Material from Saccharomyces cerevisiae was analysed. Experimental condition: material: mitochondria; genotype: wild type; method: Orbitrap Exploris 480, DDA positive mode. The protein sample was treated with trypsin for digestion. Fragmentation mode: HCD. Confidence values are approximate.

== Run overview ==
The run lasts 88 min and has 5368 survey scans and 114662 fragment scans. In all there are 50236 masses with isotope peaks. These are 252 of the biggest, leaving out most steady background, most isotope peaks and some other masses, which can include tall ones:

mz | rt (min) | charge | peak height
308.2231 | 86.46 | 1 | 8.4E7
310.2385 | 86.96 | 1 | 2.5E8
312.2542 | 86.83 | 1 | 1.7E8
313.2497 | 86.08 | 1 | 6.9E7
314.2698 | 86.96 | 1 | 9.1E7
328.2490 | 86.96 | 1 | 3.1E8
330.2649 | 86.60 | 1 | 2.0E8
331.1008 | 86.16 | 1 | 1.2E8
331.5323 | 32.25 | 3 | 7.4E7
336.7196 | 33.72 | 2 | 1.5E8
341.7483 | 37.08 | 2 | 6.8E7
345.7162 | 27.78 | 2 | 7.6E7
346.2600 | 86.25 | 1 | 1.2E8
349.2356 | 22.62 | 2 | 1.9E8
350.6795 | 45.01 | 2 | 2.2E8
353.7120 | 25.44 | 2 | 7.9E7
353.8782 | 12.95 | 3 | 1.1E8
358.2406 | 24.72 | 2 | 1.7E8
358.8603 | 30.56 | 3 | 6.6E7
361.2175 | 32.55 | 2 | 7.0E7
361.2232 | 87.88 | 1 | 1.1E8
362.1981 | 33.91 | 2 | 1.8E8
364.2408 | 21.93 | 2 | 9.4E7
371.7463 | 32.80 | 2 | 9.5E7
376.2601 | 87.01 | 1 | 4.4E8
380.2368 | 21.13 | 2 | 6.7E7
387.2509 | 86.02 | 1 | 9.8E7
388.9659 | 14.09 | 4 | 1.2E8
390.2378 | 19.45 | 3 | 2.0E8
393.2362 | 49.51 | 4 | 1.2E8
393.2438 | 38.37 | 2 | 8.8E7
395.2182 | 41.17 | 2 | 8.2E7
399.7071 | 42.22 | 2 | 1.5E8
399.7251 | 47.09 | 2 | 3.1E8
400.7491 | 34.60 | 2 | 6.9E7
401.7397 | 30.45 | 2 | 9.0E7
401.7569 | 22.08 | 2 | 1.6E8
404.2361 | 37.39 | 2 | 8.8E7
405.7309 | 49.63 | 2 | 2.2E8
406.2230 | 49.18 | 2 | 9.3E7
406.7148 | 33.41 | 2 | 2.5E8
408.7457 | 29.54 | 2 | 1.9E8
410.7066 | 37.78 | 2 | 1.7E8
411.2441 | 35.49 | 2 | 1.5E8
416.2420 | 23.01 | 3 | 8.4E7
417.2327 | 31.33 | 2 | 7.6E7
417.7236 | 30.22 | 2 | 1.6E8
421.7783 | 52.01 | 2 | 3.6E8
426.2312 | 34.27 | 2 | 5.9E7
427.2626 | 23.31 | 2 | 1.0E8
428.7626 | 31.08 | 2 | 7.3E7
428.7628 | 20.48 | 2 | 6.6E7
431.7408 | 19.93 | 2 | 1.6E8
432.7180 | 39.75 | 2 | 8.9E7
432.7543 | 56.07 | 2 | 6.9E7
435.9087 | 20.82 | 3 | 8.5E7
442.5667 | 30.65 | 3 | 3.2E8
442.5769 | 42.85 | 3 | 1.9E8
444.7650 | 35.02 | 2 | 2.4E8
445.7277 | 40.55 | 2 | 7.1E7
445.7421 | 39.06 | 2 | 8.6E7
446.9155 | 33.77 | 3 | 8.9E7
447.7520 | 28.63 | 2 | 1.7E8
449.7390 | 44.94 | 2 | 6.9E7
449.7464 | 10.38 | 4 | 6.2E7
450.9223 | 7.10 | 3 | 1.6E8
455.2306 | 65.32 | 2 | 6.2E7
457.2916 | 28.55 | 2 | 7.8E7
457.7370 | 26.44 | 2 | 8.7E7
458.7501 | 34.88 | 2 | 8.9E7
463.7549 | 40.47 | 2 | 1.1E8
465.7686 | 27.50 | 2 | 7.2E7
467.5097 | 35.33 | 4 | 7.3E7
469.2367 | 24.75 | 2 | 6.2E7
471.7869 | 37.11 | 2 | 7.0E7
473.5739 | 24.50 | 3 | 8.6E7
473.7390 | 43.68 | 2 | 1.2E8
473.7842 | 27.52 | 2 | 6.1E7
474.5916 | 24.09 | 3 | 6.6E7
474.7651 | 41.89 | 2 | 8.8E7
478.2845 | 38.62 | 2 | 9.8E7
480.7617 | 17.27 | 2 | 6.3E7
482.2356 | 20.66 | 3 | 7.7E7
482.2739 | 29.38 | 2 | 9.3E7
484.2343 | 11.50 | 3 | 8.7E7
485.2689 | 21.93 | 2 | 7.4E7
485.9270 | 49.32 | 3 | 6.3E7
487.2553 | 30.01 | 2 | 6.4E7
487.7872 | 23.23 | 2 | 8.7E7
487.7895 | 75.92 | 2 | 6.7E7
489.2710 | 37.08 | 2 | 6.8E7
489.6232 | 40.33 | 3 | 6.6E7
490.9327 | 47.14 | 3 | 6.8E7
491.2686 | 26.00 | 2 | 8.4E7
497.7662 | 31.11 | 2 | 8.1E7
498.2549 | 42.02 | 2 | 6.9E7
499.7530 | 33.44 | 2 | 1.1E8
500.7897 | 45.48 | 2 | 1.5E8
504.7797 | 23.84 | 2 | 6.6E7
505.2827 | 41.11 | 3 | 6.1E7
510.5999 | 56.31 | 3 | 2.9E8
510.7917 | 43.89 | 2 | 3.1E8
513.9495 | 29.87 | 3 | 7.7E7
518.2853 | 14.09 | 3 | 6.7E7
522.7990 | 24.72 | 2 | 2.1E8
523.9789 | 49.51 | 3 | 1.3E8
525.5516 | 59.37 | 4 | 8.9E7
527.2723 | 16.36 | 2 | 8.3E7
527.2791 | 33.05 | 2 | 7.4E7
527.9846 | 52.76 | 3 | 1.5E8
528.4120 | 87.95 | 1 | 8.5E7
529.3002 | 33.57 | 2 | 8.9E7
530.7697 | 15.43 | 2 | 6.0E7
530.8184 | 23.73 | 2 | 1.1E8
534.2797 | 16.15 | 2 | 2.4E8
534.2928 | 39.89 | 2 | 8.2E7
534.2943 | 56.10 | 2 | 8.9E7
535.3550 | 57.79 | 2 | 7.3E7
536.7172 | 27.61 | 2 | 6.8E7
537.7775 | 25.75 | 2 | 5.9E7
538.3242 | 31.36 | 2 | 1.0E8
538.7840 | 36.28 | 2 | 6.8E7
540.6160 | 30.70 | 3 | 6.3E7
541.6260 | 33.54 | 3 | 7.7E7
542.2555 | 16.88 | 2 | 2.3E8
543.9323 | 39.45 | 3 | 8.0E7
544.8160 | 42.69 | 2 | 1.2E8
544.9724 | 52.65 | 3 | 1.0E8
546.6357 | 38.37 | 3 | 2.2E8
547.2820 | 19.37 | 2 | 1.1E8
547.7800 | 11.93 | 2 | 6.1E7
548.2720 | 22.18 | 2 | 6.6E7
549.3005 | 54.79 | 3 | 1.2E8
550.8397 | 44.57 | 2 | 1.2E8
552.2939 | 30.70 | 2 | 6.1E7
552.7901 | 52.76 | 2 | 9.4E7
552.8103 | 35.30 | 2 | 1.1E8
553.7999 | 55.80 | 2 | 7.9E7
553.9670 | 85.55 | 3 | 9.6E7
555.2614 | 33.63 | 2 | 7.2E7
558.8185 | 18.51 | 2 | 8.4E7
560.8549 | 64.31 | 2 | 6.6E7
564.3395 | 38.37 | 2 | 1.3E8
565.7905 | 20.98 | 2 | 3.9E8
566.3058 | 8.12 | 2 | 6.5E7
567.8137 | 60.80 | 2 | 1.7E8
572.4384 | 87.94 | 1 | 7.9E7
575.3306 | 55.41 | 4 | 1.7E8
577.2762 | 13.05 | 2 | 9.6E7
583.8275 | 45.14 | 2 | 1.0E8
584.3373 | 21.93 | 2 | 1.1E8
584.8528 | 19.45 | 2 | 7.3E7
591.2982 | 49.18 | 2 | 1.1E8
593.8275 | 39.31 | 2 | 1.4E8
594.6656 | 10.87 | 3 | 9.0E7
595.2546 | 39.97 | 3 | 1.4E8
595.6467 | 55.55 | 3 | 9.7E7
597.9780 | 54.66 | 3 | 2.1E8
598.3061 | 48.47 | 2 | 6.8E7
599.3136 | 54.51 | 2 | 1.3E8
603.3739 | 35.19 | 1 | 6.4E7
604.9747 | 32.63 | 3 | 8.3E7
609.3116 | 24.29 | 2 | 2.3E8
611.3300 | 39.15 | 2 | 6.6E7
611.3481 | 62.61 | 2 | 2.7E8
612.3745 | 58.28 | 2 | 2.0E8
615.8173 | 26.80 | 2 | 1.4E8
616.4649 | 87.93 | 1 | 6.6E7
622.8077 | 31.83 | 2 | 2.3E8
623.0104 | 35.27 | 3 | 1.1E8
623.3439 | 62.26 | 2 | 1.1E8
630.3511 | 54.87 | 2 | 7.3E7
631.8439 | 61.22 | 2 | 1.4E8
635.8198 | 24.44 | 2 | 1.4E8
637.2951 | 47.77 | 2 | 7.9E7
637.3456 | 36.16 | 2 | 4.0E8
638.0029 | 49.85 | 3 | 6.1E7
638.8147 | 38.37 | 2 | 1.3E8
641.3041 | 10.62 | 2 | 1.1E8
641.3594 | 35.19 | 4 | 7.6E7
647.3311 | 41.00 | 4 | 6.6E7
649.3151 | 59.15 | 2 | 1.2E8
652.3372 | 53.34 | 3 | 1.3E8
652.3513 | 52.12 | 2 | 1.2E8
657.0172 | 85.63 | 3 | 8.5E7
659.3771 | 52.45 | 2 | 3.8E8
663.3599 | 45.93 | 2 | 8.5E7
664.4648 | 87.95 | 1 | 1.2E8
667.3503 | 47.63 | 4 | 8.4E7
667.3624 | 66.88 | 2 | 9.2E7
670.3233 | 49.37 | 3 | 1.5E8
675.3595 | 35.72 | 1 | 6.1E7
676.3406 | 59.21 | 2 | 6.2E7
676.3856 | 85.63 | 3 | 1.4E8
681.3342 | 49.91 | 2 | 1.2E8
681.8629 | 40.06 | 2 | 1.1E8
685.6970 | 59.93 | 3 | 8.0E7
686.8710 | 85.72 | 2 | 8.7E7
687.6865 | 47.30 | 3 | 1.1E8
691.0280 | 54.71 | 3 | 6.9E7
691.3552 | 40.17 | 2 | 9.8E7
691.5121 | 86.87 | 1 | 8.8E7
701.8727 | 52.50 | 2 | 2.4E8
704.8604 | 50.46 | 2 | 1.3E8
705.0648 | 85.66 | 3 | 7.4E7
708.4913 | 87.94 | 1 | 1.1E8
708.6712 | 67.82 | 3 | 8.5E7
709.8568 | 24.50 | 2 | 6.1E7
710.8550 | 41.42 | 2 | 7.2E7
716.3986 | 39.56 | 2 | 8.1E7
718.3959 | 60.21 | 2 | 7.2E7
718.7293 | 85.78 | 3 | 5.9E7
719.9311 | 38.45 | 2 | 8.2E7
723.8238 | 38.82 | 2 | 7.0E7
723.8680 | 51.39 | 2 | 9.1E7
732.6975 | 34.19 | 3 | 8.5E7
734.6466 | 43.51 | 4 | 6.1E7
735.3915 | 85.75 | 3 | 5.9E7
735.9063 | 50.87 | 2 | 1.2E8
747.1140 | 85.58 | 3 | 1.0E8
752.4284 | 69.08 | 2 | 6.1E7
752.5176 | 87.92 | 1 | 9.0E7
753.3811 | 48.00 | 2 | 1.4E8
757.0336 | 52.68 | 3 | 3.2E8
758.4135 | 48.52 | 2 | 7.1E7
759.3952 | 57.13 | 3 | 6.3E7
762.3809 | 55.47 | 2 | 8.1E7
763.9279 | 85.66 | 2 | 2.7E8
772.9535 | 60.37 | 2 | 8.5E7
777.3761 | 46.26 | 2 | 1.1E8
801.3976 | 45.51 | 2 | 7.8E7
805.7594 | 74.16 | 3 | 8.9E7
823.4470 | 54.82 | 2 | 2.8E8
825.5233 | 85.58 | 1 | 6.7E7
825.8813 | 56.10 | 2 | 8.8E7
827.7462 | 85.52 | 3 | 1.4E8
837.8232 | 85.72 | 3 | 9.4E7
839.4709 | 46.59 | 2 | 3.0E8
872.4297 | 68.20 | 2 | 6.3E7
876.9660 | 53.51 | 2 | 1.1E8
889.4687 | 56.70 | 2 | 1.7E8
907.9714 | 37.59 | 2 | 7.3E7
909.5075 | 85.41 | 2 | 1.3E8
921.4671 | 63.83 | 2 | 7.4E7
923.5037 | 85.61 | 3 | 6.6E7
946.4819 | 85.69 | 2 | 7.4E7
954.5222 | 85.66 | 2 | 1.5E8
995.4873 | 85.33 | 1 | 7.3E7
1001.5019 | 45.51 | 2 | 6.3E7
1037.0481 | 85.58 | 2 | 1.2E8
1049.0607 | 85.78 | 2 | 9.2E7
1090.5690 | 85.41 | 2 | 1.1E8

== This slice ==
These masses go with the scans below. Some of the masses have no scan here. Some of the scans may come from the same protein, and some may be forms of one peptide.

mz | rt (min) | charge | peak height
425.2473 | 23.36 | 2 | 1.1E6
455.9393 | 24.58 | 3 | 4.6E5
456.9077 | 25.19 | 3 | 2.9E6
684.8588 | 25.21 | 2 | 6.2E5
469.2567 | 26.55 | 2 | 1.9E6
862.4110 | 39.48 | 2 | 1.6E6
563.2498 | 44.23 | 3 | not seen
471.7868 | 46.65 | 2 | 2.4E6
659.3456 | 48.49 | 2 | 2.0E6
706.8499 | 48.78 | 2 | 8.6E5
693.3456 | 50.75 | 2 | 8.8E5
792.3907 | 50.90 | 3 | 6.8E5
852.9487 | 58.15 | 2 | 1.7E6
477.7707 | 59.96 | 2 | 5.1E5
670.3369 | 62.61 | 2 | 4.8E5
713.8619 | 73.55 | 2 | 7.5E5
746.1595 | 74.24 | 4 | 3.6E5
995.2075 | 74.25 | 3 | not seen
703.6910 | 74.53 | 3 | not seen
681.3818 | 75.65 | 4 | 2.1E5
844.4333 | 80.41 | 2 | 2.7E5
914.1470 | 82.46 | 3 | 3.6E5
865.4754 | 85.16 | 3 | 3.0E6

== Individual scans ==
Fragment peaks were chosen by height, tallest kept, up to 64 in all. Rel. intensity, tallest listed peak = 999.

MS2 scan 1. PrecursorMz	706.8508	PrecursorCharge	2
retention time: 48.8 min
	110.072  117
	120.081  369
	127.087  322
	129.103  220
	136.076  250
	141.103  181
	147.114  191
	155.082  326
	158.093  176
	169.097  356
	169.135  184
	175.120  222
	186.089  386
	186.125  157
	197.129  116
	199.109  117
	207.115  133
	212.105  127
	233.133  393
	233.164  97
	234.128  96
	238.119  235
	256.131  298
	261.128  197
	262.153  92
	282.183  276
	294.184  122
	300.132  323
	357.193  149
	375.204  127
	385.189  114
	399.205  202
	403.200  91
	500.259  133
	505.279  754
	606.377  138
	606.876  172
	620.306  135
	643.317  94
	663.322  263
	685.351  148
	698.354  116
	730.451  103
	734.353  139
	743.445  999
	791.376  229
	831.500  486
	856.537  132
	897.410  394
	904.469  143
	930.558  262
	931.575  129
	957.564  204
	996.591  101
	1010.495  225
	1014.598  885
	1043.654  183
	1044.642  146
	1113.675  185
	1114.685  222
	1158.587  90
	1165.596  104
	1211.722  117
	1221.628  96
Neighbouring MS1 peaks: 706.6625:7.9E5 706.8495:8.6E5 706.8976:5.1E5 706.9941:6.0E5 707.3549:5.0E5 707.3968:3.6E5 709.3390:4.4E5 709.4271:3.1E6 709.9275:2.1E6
Leading candidate: GPTFIYNDPNFK - firm
Marked peaks:
147.11 y1 +K
294.18 y2 +F
505.28 y4 +PN
620.31 y5 +D
734.35 y6 +N
897.41 y7 +Y
1010.50 y8 +I
155.08 b2 +GP
256.13 b3 +T
403.20 b4 +F
129.10 y1-H2O
238.12 b3-H2O
385.19 b4-H2O
127.09 a2
375.20 a4
120.08 immonium F
136.08 immonium Y

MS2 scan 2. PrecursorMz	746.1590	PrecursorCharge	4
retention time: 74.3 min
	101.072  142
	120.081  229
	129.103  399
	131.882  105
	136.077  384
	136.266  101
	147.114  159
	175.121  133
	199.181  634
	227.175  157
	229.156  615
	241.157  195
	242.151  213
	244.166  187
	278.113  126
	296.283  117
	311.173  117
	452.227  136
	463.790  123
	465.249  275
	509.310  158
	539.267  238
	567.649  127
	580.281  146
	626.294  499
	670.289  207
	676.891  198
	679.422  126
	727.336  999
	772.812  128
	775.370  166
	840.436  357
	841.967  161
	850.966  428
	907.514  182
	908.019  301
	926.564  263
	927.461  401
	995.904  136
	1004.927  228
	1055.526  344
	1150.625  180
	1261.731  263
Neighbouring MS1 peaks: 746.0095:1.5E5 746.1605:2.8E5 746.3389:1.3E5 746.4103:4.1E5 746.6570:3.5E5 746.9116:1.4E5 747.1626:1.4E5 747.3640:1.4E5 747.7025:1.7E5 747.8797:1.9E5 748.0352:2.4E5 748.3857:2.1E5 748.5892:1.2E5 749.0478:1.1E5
Leading candidate: LKKPTSASLPSLEYNALLQSLTSSYNR - good
Marked peaks:
175.12 y1 +R
452.23 y3 +YN
539.27 y4 +S
626.29 y5 +S
727.34 y6 +T
840.44 y7 +L
927.46 y8 +S
1055.53 y9 +Q
926.56 b9
463.79 b9^2+
676.89 b13^2+
850.97 b16^2+ +YNA
567.65 b16^3+
907.51 b17^2+ +L
841.97 b16-H2O^2+
199.18 LL-CO internal
227.18 LL internal
242.15 LQ internal
278.11 YN internal
101.07 immonium Q
136.08 immonium Y
908.02 b17^2+ isotope

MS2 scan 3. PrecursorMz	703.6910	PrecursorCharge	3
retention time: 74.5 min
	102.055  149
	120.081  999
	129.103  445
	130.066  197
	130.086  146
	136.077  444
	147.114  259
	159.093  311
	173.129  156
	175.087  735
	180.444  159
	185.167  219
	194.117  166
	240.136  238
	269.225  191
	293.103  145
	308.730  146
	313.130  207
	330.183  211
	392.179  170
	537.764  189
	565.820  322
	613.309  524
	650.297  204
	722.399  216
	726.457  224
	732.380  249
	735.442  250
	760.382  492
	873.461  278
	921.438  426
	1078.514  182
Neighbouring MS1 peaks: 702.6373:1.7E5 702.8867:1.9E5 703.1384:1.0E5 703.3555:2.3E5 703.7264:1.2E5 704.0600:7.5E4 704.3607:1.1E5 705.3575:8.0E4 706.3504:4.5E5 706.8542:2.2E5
Leading candidate: RDLNNFLNSLGLTMNEEK via the M+1 peak - good
Marked peaks:
147.11 y1 +K
921.44 y8
613.31 b5
760.38 b6 +F
873.46 b7 +L
537.76 b9^2+ +NS
129.10 y1-H2O
130.09 y1-NH3
130.07 y2-NH3^2+
732.38 a6
102.06 immonium E
120.08 immonium F

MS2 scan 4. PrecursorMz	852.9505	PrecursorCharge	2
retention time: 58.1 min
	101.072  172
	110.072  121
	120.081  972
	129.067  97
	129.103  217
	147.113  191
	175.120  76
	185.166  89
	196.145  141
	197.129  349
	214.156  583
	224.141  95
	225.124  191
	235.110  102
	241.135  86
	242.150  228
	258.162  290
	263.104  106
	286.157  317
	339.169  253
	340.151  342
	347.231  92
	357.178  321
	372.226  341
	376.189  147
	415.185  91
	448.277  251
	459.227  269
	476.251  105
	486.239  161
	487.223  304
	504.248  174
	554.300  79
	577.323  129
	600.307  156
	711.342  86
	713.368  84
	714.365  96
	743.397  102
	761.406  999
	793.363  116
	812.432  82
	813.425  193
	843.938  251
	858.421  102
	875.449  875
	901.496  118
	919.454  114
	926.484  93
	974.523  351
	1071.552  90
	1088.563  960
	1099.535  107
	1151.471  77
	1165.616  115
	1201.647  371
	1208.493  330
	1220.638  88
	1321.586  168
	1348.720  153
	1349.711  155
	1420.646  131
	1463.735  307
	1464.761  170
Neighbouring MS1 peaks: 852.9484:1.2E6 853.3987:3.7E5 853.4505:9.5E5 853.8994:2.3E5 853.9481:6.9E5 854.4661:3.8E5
Leading candidate: QLDFINVNPSETSLK - firm
Marked peaks:
147.11 y1 +K
347.23 y3 +SL
448.28 y4 +T
577.32 y5 +E
761.41 y7 +PS
875.45 y8 +N
974.52 y9 +V
1088.56 y10 +N
1201.65 y11 +I
1348.72 y12 +F
1463.74 y13 +D
242.15 b2 +QL
357.18 b3 +D
504.25 b4 +F
129.10 y1-H2O
743.40 y7-H2O
858.42 y8-NH3
224.14 b2-H2O
225.12 b2-NH3
339.17 b3-H2O
340.15 b3-NH3
486.24 b4-H2O
487.22 b4-NH3
600.31 b5-NH3
713.37 b6-H2O
812.43 b7-H2O
813.43 b7-NH3
926.48 b8-H2O
101.07 a1
214.16 a2
476.25 a4
843.94 precursor-H2O^2+
235.11 DF-CO internal
263.10 DF internal
376.19 LDF internal
415.19 PSET internal
120.08 immonium F

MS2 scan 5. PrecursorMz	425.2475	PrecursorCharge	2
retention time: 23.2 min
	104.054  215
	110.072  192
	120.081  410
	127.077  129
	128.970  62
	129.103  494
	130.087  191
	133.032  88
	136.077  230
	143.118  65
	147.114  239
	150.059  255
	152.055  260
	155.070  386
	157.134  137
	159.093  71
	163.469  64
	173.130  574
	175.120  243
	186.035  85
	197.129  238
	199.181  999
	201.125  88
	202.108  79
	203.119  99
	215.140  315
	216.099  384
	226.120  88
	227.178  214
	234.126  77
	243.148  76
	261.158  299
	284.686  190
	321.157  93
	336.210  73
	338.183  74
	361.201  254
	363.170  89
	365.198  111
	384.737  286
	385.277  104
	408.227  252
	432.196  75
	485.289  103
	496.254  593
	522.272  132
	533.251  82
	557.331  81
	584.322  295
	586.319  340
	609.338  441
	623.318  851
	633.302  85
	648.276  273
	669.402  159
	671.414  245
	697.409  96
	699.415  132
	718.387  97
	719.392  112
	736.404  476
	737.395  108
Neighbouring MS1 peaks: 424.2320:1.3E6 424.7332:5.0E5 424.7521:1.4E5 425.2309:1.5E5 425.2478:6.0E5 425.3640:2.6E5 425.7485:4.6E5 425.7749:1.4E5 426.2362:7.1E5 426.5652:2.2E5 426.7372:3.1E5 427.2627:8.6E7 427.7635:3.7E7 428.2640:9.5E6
Leading candidate: ILTNFNK - firm
Marked peaks:
147.11 y1 +K
261.16 y2 +N
408.23 y3 +F
522.27 y4 +N
623.32 y5 +T
736.40 y6 +L
227.18 b2 +IL
129.10 y1-H2O
130.09 y1-NH3
243.15 y2-H2O
718.39 y6-H2O
199.18 a2
363.17 TNF internal
120.08 immonium F

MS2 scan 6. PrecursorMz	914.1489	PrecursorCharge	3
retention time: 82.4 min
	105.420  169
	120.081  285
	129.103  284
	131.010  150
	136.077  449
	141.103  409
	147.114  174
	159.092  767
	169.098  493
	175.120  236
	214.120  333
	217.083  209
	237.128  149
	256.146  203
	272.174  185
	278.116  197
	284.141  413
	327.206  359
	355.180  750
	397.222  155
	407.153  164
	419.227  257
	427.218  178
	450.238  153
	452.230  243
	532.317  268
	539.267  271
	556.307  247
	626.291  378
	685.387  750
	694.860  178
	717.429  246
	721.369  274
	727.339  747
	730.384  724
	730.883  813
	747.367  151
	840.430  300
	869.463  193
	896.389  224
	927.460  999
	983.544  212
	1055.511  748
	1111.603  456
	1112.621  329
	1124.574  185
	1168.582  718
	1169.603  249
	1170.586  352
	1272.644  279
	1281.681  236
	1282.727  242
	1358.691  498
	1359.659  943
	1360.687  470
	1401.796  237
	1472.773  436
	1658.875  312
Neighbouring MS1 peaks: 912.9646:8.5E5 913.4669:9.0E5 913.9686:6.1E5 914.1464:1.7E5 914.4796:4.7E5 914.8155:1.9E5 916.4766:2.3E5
Against scan 2, this peptide measures about 241.18 Da lighter. Recurring here: that scan's y1, y3, y4, y5, y6, y7, y8 and y9. Shifted by that mass, divided by the ion's charge: scan 2's b9 to 685.39 (b7 here), b13^2+ to 556.31 (b11^2+ here), b16^2+ to 730.38 (b14^2+ here).
Leading candidate: KPTSASLPSLEYNALLQSLTSSYNR - firm
Marked peaks:
175.12 y1 +R
452.23 y3 +YN
539.27 y4 +S
626.29 y5 +S
727.34 y6 +T
840.43 y7 +L
927.46 y8 +S
1055.51 y9 +Q
1168.58 y10 +L
1281.68 y11 +L
327.21 b3 +KPT
685.39 b7
869.46 b9 +PS
1111.60 b11 +LE
556.31 b11^2+
694.86 b13^2+ +YN
730.38 b14^2+ +A
721.37 b14-H2O^2+
278.12 YN internal
427.22 PSLE internal
136.08 immonium Y
730.88 b14^2+ isotope

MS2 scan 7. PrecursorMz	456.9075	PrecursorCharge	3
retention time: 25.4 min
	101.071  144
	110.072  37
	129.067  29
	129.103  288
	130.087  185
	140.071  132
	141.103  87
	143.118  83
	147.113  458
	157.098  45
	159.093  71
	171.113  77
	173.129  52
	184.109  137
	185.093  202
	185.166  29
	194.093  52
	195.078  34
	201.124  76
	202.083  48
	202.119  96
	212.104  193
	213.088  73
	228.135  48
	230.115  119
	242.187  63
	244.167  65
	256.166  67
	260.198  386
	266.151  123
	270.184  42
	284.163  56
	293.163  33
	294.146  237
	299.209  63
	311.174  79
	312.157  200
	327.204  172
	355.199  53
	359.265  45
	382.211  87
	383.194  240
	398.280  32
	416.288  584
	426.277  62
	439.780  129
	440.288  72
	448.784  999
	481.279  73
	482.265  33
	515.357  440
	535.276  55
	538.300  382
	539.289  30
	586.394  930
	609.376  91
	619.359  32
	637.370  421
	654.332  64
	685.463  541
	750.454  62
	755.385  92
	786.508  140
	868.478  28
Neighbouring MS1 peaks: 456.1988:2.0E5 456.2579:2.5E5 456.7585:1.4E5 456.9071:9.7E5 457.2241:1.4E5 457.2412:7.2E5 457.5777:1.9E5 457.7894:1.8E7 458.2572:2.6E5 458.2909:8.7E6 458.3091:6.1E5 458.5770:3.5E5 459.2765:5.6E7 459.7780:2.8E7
Leading candidate: IWSNITHENVR - good
Marked peaks:
654.33 y5
755.39 y6 +T
868.48 y7 +I
535.28 y9^2+ +SN
110.07 immonium H
159.09 immonium W

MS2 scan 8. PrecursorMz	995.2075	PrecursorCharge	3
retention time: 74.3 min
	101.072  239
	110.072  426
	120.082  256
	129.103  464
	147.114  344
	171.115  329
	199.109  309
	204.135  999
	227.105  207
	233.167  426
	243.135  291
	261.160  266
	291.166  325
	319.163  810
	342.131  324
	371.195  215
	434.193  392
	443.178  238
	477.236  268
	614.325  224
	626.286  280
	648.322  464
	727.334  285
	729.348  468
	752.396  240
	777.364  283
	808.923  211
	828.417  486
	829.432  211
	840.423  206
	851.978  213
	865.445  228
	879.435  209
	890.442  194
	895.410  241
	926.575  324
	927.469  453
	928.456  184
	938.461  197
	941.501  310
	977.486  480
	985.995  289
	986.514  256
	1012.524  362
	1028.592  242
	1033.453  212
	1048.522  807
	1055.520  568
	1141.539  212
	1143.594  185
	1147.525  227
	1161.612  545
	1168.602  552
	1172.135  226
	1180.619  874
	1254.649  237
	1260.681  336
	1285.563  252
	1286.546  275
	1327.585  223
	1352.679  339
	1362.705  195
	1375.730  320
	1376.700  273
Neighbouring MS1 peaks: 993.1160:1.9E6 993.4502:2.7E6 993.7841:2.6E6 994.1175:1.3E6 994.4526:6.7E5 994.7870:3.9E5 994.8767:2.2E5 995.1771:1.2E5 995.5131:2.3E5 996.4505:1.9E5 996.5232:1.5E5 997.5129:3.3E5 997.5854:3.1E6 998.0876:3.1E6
Leading candidate: LKKPTSASLPSLEYNALLQSLTSSYNR via the M+2 peak - fair or LKKPTSASLPSLEYN[+0.9840]ALLQSLTSSYNR via the M+1 peak - speculative
A deamidated peptide is hard to tell from a heavier isotope of the unmodified one.
Marked peaks (first sequence):
626.29 y5
727.33 y6 +T
840.42 y7 +L
927.47 y8 +S
1055.52 y9 +Q
1168.60 y10 +L
926.58 b9
101.07 immonium Q

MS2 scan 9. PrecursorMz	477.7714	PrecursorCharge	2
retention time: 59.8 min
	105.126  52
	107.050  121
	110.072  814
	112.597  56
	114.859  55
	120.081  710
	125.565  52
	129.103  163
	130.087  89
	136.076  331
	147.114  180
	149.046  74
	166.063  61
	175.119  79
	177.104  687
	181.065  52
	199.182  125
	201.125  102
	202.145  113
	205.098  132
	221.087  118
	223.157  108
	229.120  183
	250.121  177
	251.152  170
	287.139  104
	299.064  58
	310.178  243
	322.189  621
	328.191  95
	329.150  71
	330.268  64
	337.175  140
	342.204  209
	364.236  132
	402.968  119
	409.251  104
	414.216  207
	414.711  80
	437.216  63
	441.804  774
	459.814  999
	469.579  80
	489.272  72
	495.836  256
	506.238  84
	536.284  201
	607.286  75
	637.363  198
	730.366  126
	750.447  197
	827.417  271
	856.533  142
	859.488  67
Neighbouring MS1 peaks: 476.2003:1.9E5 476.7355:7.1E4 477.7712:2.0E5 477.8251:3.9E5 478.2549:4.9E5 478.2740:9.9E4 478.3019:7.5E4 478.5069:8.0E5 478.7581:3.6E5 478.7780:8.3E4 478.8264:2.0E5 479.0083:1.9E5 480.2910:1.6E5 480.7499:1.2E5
Leading candidate: GFIDLVYK - firm
Marked peaks:
147.11 y1 +K
310.18 y2 +Y
409.25 y3 +V
637.36 y5 +DL
750.45 y6 +I
205.10 b2 +GF
129.10 y1-H2O
130.09 y1-NH3
177.10 a2
328.19 DLV internal
342.20 IDL internal
489.27 FIDL internal
120.08 immonium F
136.08 immonium Y

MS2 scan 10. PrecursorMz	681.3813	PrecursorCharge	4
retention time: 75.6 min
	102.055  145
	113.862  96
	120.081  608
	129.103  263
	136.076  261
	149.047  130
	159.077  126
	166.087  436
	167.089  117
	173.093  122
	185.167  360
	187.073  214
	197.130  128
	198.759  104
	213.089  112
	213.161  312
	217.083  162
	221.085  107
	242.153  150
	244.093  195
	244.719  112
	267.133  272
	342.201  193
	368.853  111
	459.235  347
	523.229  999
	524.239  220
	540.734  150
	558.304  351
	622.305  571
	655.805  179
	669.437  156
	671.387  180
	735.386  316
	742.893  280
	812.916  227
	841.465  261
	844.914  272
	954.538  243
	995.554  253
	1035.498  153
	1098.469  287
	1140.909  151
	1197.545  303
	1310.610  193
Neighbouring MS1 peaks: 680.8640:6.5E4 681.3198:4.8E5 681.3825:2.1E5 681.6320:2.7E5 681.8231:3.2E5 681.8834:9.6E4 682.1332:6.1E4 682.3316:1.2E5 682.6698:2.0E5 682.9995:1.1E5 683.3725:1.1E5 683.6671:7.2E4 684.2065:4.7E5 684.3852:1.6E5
Leading candidate: KINISLPDNLIQQYQLTDVLTHR - tentative
Marked peaks:
841.47 y7
954.54 y8 +L
669.44 b6
995.55 b9 +PDN
742.89 y12-NH3^2+
136.08 immonium Y

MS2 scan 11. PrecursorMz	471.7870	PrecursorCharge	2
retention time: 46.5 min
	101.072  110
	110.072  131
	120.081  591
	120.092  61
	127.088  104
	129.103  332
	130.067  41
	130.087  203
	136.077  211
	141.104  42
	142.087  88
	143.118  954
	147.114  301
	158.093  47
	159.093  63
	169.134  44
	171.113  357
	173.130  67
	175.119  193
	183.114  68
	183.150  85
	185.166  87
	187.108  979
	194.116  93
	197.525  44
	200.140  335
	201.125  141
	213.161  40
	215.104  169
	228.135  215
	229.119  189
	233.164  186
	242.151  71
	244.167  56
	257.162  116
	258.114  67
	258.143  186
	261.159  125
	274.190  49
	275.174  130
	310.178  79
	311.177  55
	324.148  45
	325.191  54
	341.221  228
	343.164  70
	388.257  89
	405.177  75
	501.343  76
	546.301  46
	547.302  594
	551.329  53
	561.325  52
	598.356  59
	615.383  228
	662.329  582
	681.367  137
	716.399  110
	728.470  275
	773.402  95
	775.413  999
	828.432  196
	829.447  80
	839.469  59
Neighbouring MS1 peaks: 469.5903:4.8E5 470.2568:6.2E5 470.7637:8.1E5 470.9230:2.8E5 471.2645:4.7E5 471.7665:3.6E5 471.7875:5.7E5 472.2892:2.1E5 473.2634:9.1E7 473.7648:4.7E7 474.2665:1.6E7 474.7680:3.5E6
Leading candidate: DVINLIQK - firm
Marked peaks:
147.11 y1 +K
275.17 y2 +Q
388.26 y3 +I
501.34 y4 +L
615.38 y5 +N
728.47 y6 +I
215.10 b2 +DV
129.10 y1-H2O
130.09 y1-NH3
257.16 y2-H2O
258.14 y2-NH3
598.36 y5-NH3
310.18 b3-H2O
187.11 a2
341.22 INL internal
101.07 immonium Q

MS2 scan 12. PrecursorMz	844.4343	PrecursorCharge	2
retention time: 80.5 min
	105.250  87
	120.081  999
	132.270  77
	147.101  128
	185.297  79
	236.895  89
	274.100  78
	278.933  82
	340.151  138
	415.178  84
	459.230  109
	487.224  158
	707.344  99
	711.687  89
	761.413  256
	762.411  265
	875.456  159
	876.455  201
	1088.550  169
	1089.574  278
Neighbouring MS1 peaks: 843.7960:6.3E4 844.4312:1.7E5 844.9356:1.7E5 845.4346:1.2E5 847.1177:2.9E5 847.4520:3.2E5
Against scan 4, this peptide measures about 17.03 Da lighter. The peaks in common include that scan's y7 and y8. Shifted by that mass: scan 4's b3 to 340.15, b4 to 487.22.
Leading candidate: [-17.0265]-QLDFINVNPSETSLK - good
Marked peaks:
761.41 y7
875.46 y8 +N
340.15 b3 +[-17.0265]-QLD
487.22 b4 +F
459.23 a4
120.08 immonium F

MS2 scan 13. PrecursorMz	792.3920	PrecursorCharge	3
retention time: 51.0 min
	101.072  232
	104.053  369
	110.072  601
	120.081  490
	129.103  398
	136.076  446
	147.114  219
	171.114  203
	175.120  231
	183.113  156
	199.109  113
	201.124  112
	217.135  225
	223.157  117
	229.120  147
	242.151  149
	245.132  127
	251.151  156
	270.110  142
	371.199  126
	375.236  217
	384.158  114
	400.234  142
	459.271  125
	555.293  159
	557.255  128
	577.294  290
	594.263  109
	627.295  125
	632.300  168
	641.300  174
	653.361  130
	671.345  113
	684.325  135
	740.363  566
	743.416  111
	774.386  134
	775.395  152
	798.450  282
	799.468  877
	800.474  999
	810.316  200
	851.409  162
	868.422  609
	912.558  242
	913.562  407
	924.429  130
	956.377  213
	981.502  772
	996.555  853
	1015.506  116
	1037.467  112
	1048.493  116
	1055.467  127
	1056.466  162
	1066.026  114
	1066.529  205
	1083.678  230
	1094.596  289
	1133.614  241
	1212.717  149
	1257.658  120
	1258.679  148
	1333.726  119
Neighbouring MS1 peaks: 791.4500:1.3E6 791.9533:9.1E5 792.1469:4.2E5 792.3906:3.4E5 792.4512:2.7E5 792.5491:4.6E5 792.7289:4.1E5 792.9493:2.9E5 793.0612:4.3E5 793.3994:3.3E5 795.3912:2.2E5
Leading candidate: FPTNTAQDDKYIIQYSDISR - firm
Marked peaks:
175.12 y1 +R
375.24 y3 +IS
577.29 y5 +SD
740.36 y6 +Y
868.42 y7 +Q
981.50 y8 +I
1094.60 y9 +I
1257.66 y10 +Y
1015.51 y17^2+
1066.03 y18^2+ +T
245.13 b2 +FP
632.30 b6
641.30 b11^2+
851.41 y7-NH3
1048.49 b18-H2O^2+
217.14 a2
101.07 immonium Q
120.08 immonium F
136.08 immonium Y
1066.53 y18^2+ isotope

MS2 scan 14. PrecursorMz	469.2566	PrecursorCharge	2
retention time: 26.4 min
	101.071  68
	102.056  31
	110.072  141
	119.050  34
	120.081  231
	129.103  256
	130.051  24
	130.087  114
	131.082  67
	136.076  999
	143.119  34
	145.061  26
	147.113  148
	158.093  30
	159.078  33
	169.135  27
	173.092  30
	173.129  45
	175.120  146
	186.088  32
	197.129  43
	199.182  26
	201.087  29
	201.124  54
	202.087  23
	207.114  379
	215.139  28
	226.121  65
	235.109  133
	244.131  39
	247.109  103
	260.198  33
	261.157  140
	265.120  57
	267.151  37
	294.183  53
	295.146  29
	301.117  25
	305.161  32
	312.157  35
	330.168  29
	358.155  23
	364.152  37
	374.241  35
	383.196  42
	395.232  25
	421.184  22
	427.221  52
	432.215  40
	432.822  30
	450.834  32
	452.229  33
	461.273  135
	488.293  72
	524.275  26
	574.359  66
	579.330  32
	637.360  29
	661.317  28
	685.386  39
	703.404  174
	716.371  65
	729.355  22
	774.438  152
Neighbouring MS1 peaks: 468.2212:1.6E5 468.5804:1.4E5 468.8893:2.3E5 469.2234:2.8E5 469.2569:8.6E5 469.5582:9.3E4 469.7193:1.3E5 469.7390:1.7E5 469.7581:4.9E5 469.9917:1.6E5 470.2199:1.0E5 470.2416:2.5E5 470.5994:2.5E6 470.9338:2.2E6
Leading candidate: YAEISLNK - firm
Marked peaks:
147.11 y1 +K
261.16 y2 +N
374.24 y3 +L
461.27 y4 +S
574.36 y5 +I
703.40 y6 +E
774.44 y7 +A
235.11 b2 +YA
364.15 b3 +E
129.10 y1-H2O
130.09 y1-NH3
244.13 y2-NH3
685.39 y6-H2O
207.11 a2
173.09 AE-CO internal
173.13 IS-CO internal
201.09 AE internal
201.12 IS internal
312.16 EIS-H2O internal
330.17 EIS internal
102.06 immonium E
136.08 immonium Y

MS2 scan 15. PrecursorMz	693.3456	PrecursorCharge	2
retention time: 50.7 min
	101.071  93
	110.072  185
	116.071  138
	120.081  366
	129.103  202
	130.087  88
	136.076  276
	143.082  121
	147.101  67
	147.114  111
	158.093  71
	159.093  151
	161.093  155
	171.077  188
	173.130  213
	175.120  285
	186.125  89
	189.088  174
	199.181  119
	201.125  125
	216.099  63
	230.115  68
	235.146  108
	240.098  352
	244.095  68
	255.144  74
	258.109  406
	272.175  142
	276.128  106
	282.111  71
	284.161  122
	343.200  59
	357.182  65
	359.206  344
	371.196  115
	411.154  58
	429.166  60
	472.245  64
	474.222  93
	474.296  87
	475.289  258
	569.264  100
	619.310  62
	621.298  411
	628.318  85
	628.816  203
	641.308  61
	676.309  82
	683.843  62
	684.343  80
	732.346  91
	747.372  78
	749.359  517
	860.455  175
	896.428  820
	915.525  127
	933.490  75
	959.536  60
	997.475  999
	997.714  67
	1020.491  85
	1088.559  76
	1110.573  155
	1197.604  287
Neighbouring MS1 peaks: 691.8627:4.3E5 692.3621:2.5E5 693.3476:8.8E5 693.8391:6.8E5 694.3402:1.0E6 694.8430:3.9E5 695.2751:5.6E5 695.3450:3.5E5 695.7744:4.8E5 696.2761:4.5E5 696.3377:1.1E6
Leading candidate: STSLTFQFDSPR - good
Marked peaks:
175.12 y1 +R
272.18 y2 +P
359.21 y3 +S
474.22 y4 +D
621.30 y5 +F
749.36 y6 +Q
896.43 y7 +F
997.48 y8 +T
1110.57 y9 +L
1197.60 y10 +S
189.09 b2 +ST
158.09 y1-NH3
255.14 y2-NH3
641.31 y11-NH3^2+
171.08 b2-H2O
258.11 b3-H2O
371.20 b4-H2O
472.25 b5-H2O
619.31 b6-H2O
747.37 b7-H2O
161.09 a2
684.34 precursor-H2O^2+
173.13 SL-CO internal
201.13 SL internal
101.07 immonium Q
120.08 immonium F

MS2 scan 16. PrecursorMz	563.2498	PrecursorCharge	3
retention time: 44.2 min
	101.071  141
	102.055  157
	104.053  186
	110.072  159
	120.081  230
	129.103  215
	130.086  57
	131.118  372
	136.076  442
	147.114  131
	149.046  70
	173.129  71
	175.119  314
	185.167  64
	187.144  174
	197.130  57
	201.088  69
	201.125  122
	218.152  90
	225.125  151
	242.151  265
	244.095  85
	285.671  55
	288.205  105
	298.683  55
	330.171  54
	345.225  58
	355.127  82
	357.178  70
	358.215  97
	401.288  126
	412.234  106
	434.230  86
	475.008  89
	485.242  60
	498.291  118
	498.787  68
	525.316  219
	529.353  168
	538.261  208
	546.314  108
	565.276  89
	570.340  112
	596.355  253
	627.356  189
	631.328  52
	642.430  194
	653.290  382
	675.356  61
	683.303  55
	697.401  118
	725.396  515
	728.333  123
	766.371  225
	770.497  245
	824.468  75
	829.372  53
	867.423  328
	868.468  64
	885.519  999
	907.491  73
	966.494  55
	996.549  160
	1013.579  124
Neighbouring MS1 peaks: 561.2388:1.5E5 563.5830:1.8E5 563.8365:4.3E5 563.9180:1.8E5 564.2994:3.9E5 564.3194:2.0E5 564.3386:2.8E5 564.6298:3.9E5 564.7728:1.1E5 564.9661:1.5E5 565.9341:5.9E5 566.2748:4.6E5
Leading candidate: IENHGMFMYMSEAK - firm
Marked peaks:
147.11 y1 +K
218.15 y2 +A
434.23 y4 +SE
565.28 y5 +M
728.33 y6 +Y
357.18 b3 +IEN
829.37 b7
129.10 y1-H2O
130.09 y1-NH3
201.13 y2-NH3
330.17 y3-NH3
225.13 b2-H2O
102.06 immonium E
104.05 immonium M
110.07 immonium H
120.08 immonium F
136.08 immonium Y
Likely interfering peptide: LQDQLQLIR, charge 2, m/z 563.84; its peaks: y1 175.12, b2 242.15, y2 288.21, y3 401.29, b4 485.24, y4 529.35, y6 770.50, y7 885.52, y8 1013.58

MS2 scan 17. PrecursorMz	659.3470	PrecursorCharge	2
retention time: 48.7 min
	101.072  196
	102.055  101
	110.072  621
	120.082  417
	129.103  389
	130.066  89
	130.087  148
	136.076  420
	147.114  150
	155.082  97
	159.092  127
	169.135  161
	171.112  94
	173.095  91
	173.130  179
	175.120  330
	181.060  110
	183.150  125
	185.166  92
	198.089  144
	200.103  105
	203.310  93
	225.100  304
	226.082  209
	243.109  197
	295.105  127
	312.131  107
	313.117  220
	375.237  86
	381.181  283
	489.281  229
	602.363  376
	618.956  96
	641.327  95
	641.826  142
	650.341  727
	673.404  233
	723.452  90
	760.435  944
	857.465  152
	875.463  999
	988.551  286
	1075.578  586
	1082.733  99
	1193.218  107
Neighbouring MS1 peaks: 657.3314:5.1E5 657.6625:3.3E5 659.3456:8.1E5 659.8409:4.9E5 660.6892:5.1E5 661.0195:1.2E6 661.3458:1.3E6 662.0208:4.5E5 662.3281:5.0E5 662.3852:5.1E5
Leading candidate: QNSLDSALNSIR - firm
Marked peaks:
175.12 y1 +R
375.24 y3 +SI
489.28 y4 +N
602.36 y5 +L
673.40 y6 +A
760.44 y7 +S
875.46 y8 +D
988.55 y9 +L
1075.58 y10 +S
243.11 b2 +QN
225.10 b2-H2O
226.08 b2-NH3
312.13 b3-H2O
313.12 b3-NH3
101.07 a1
650.34 precursor-H2O^2+

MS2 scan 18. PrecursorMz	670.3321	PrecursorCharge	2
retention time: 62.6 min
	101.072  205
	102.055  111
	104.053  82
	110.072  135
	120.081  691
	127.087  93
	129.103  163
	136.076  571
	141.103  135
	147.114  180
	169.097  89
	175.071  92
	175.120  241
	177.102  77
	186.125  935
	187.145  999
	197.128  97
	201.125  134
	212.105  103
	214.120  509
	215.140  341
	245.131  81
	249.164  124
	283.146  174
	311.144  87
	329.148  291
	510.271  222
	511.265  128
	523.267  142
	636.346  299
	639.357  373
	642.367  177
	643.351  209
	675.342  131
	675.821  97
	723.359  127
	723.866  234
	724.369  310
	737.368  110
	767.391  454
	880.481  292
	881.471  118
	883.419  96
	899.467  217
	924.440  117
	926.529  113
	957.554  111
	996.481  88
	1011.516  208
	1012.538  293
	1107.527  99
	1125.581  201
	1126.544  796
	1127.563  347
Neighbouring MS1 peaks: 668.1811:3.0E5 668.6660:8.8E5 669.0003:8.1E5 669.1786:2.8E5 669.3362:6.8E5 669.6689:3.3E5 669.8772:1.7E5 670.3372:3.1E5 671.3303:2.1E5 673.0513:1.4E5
Leading candidate: NVDMLMLAYNR - firm
Marked peaks:
175.12 y1 +R
523.27 y4 +AYN
636.35 y5 +L
767.39 y6 +M
880.48 y7 +L
1011.52 y8 +M
1126.54 y9 +D
214.12 b2 +NV
329.15 b3 +D
186.13 a2
104.05 immonium M
136.08 immonium Y

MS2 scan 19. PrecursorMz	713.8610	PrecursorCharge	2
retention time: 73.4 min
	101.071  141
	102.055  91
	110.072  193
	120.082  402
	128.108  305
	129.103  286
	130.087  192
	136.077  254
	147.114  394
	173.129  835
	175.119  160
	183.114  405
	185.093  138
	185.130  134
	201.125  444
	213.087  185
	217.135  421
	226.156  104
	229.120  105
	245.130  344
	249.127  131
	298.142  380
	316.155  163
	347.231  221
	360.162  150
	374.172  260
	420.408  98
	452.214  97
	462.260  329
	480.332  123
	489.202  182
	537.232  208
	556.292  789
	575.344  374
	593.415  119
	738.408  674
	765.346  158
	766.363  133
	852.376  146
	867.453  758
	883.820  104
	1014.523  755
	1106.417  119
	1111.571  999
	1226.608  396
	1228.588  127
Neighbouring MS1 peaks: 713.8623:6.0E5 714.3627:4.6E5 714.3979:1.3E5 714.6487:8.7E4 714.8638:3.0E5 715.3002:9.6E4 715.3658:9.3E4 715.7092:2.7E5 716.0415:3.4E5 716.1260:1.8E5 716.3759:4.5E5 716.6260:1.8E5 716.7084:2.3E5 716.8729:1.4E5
Leading candidate: VTDPFEYIDSIK - firm
Marked peaks:
147.11 y1 +K
347.23 y3 +SI
462.26 y4 +D
575.34 y5 +I
738.41 y6 +Y
867.45 y7 +E
1014.52 y8 +F
1111.57 y9 +P
556.29 y9^2+
1226.61 y10 +D
201.13 b2 +VT
316.16 b3 +D
852.38 b7
129.10 y1-H2O
130.09 y1-NH3
183.11 b2-H2O
298.14 b3-H2O
173.13 a2
185.09 DP-CO internal
213.09 DP internal
217.14 PF-CO internal
229.12 ID internal
245.13 PF internal
374.17 PFE internal
489.20 DPFE internal
765.35 PFEYID internal
102.06 immonium E
120.08 immonium F
136.08 immonium Y

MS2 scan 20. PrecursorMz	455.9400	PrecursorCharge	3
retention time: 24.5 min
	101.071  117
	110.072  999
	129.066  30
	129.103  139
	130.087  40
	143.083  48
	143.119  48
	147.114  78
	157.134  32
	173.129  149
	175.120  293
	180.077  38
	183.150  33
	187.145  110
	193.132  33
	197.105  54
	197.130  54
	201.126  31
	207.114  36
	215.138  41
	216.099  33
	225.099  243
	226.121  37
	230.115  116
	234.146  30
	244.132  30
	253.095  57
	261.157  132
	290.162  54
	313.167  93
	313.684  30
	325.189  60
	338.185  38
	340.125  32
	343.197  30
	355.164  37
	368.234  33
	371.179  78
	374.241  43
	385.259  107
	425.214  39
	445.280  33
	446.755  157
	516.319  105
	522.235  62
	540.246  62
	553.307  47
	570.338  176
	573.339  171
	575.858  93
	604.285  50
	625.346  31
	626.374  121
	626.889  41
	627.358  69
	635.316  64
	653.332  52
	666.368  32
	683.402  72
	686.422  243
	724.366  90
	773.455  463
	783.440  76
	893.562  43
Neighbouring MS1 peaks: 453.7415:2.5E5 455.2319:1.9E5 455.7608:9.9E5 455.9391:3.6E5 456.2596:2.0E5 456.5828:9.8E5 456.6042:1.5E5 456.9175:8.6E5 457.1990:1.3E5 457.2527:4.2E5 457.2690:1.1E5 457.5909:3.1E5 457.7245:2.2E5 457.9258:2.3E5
Leading candidate: NTTRPIINAPIR - firm
Marked peaks:
175.12 y1 +R
385.26 y3 +PI
193.13 y3^2+
570.34 y5 +NA
893.56 y8 +PII
575.86 y10^2+ +TR
216.10 b2 +NT
368.23 y3-NH3
553.31 y5-NH3
666.37 b6-NH3
446.76 b8-H2O^2+
683.40 precursor^2+
Likely interfering peptide: SLDHSIAQAAINK, charge 3, m/z 456.58; its peaks: y1 147.11, b2 201.13, y2 261.16, y3 374.24, y4 445.28, y5 516.32, b5 540.25, b6 653.33, b7 724.37

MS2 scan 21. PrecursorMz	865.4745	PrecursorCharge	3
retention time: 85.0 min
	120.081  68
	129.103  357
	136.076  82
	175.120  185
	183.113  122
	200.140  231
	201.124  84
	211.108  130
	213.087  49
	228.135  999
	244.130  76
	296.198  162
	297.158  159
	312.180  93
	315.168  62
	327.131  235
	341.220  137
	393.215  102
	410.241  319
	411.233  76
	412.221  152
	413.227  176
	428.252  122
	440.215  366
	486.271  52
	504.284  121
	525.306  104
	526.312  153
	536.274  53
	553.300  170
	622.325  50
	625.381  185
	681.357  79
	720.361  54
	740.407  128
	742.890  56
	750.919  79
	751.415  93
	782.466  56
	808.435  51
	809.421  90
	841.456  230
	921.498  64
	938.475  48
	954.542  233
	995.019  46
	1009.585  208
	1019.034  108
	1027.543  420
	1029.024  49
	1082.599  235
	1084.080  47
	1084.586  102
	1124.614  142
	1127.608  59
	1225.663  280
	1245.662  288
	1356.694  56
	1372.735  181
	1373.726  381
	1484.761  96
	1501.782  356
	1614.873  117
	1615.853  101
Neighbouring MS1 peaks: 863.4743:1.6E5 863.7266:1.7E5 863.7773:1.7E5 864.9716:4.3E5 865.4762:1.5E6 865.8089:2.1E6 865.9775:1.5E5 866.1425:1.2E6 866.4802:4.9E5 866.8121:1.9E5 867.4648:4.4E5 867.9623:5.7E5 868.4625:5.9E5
Leading candidate: INISLPDNLIQQYQLTDVLTHR - firm
Marked peaks:
175.12 y1 +R
312.18 y2 +H
413.23 y3 +T
526.31 y4 +L
625.38 y5 +V
740.41 y6 +D
841.46 y7 +T
954.54 y8 +L
1082.60 y9 +Q
1245.66 y10 +Y
1373.73 y11 +Q
1501.78 y12 +Q
1614.87 y13 +I
921.50 y15^2+ +NL
1027.54 y17^2+ +PD
1084.08 y18^2+ +L
1127.61 y19^2+ +S
228.14 b2 +IN
341.22 b3 +I
428.25 b4 +S
1356.69 y11-NH3
1484.76 y12-NH3
1019.03 y17-NH3^2+
211.11 b2-NH3
410.24 b4-H2O
200.14 a2
183.11 IS-H2O internal
201.12 IS internal
213.09 PD internal
297.16 NIS-H2O internal
315.17 NIS internal
327.13 PDN internal
440.22 LPDN internal
553.30 PDNLI internal
681.36 PDNLIQ internal
136.08 immonium Y
1084.59 y18^2+ isotope

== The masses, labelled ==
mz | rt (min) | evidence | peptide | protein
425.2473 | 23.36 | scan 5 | ILTNFNK | SLS1
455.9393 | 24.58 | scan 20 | NTTRPIINAPIR | AI1
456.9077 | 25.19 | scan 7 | IWSNITHENVR | SLS1
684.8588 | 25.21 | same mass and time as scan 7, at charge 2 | IWSNITHENVR | SLS1
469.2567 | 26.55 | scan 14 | YAEISLNK | SLS1
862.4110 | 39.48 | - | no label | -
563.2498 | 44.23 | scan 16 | IENHGMFMYMSEAK | AI1
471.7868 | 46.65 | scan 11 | DVINLIQK | SLS1
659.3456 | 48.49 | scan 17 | QNSLDSALNSIR | SLS1
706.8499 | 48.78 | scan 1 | GPTFIYNDPNFK | AI1
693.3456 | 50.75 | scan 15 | STSLTFQFDSPR | SLS1
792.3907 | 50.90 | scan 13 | FPTNTAQDDKYIIQYSDISR | SLS1
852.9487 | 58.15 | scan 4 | QLDFINVNPSETSLK | SLS1
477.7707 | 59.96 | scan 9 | GFIDLVYK | AI1
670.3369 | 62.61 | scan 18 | NVDMLMLAYNR | AI1
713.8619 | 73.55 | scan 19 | VTDPFEYIDSIK | AI1
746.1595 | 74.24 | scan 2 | LKKPTSASLPSLEYNALLQSLTSSYNR | SLS1
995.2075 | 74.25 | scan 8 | LKKPTSASLPSLEYNALLQSLTSSYNR via the M+2 peak (uncertain) | SLS1
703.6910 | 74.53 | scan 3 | RDLNNFLNSLGLTMNEEK via the M+1 peak | AI1
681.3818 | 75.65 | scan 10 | KINISLPDNLIQQYQLTDVLTHR (uncertain) | SLS1, if the peptide is right
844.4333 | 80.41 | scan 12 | [-17.0265]-QLDFINVNPSETSLK | SLS1
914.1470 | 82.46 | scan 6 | KPTSASLPSLEYNALLQSLTSSYNR | SLS1
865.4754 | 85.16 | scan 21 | INISLPDNLIQQYQLTDVLTHR | SLS1

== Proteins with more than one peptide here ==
- Scans 1, 3, 9, 16, 18, 19 and 20: 7 peptides of Putative COX1/OXI3 intron 1 protein (AI1, P03875). These scans cover residues 258-268, 410-417, 504-515, 542-559, 601-612 and 732-757 of its 834 residues.
- Scans 2, 4, 5, 6, 7, 8, 11, 12, 13, 14, 15, 17 and 21: 11 peptides of Sigma-like sequence protein 1, mitochondrial (SLS1, P42900). These scans cover residues 85-123, 174-185, 198-204, 229-247, 256-263, 564-585, 591-610 and 620-634 of its 643 residues. Scan 10 may belong here too.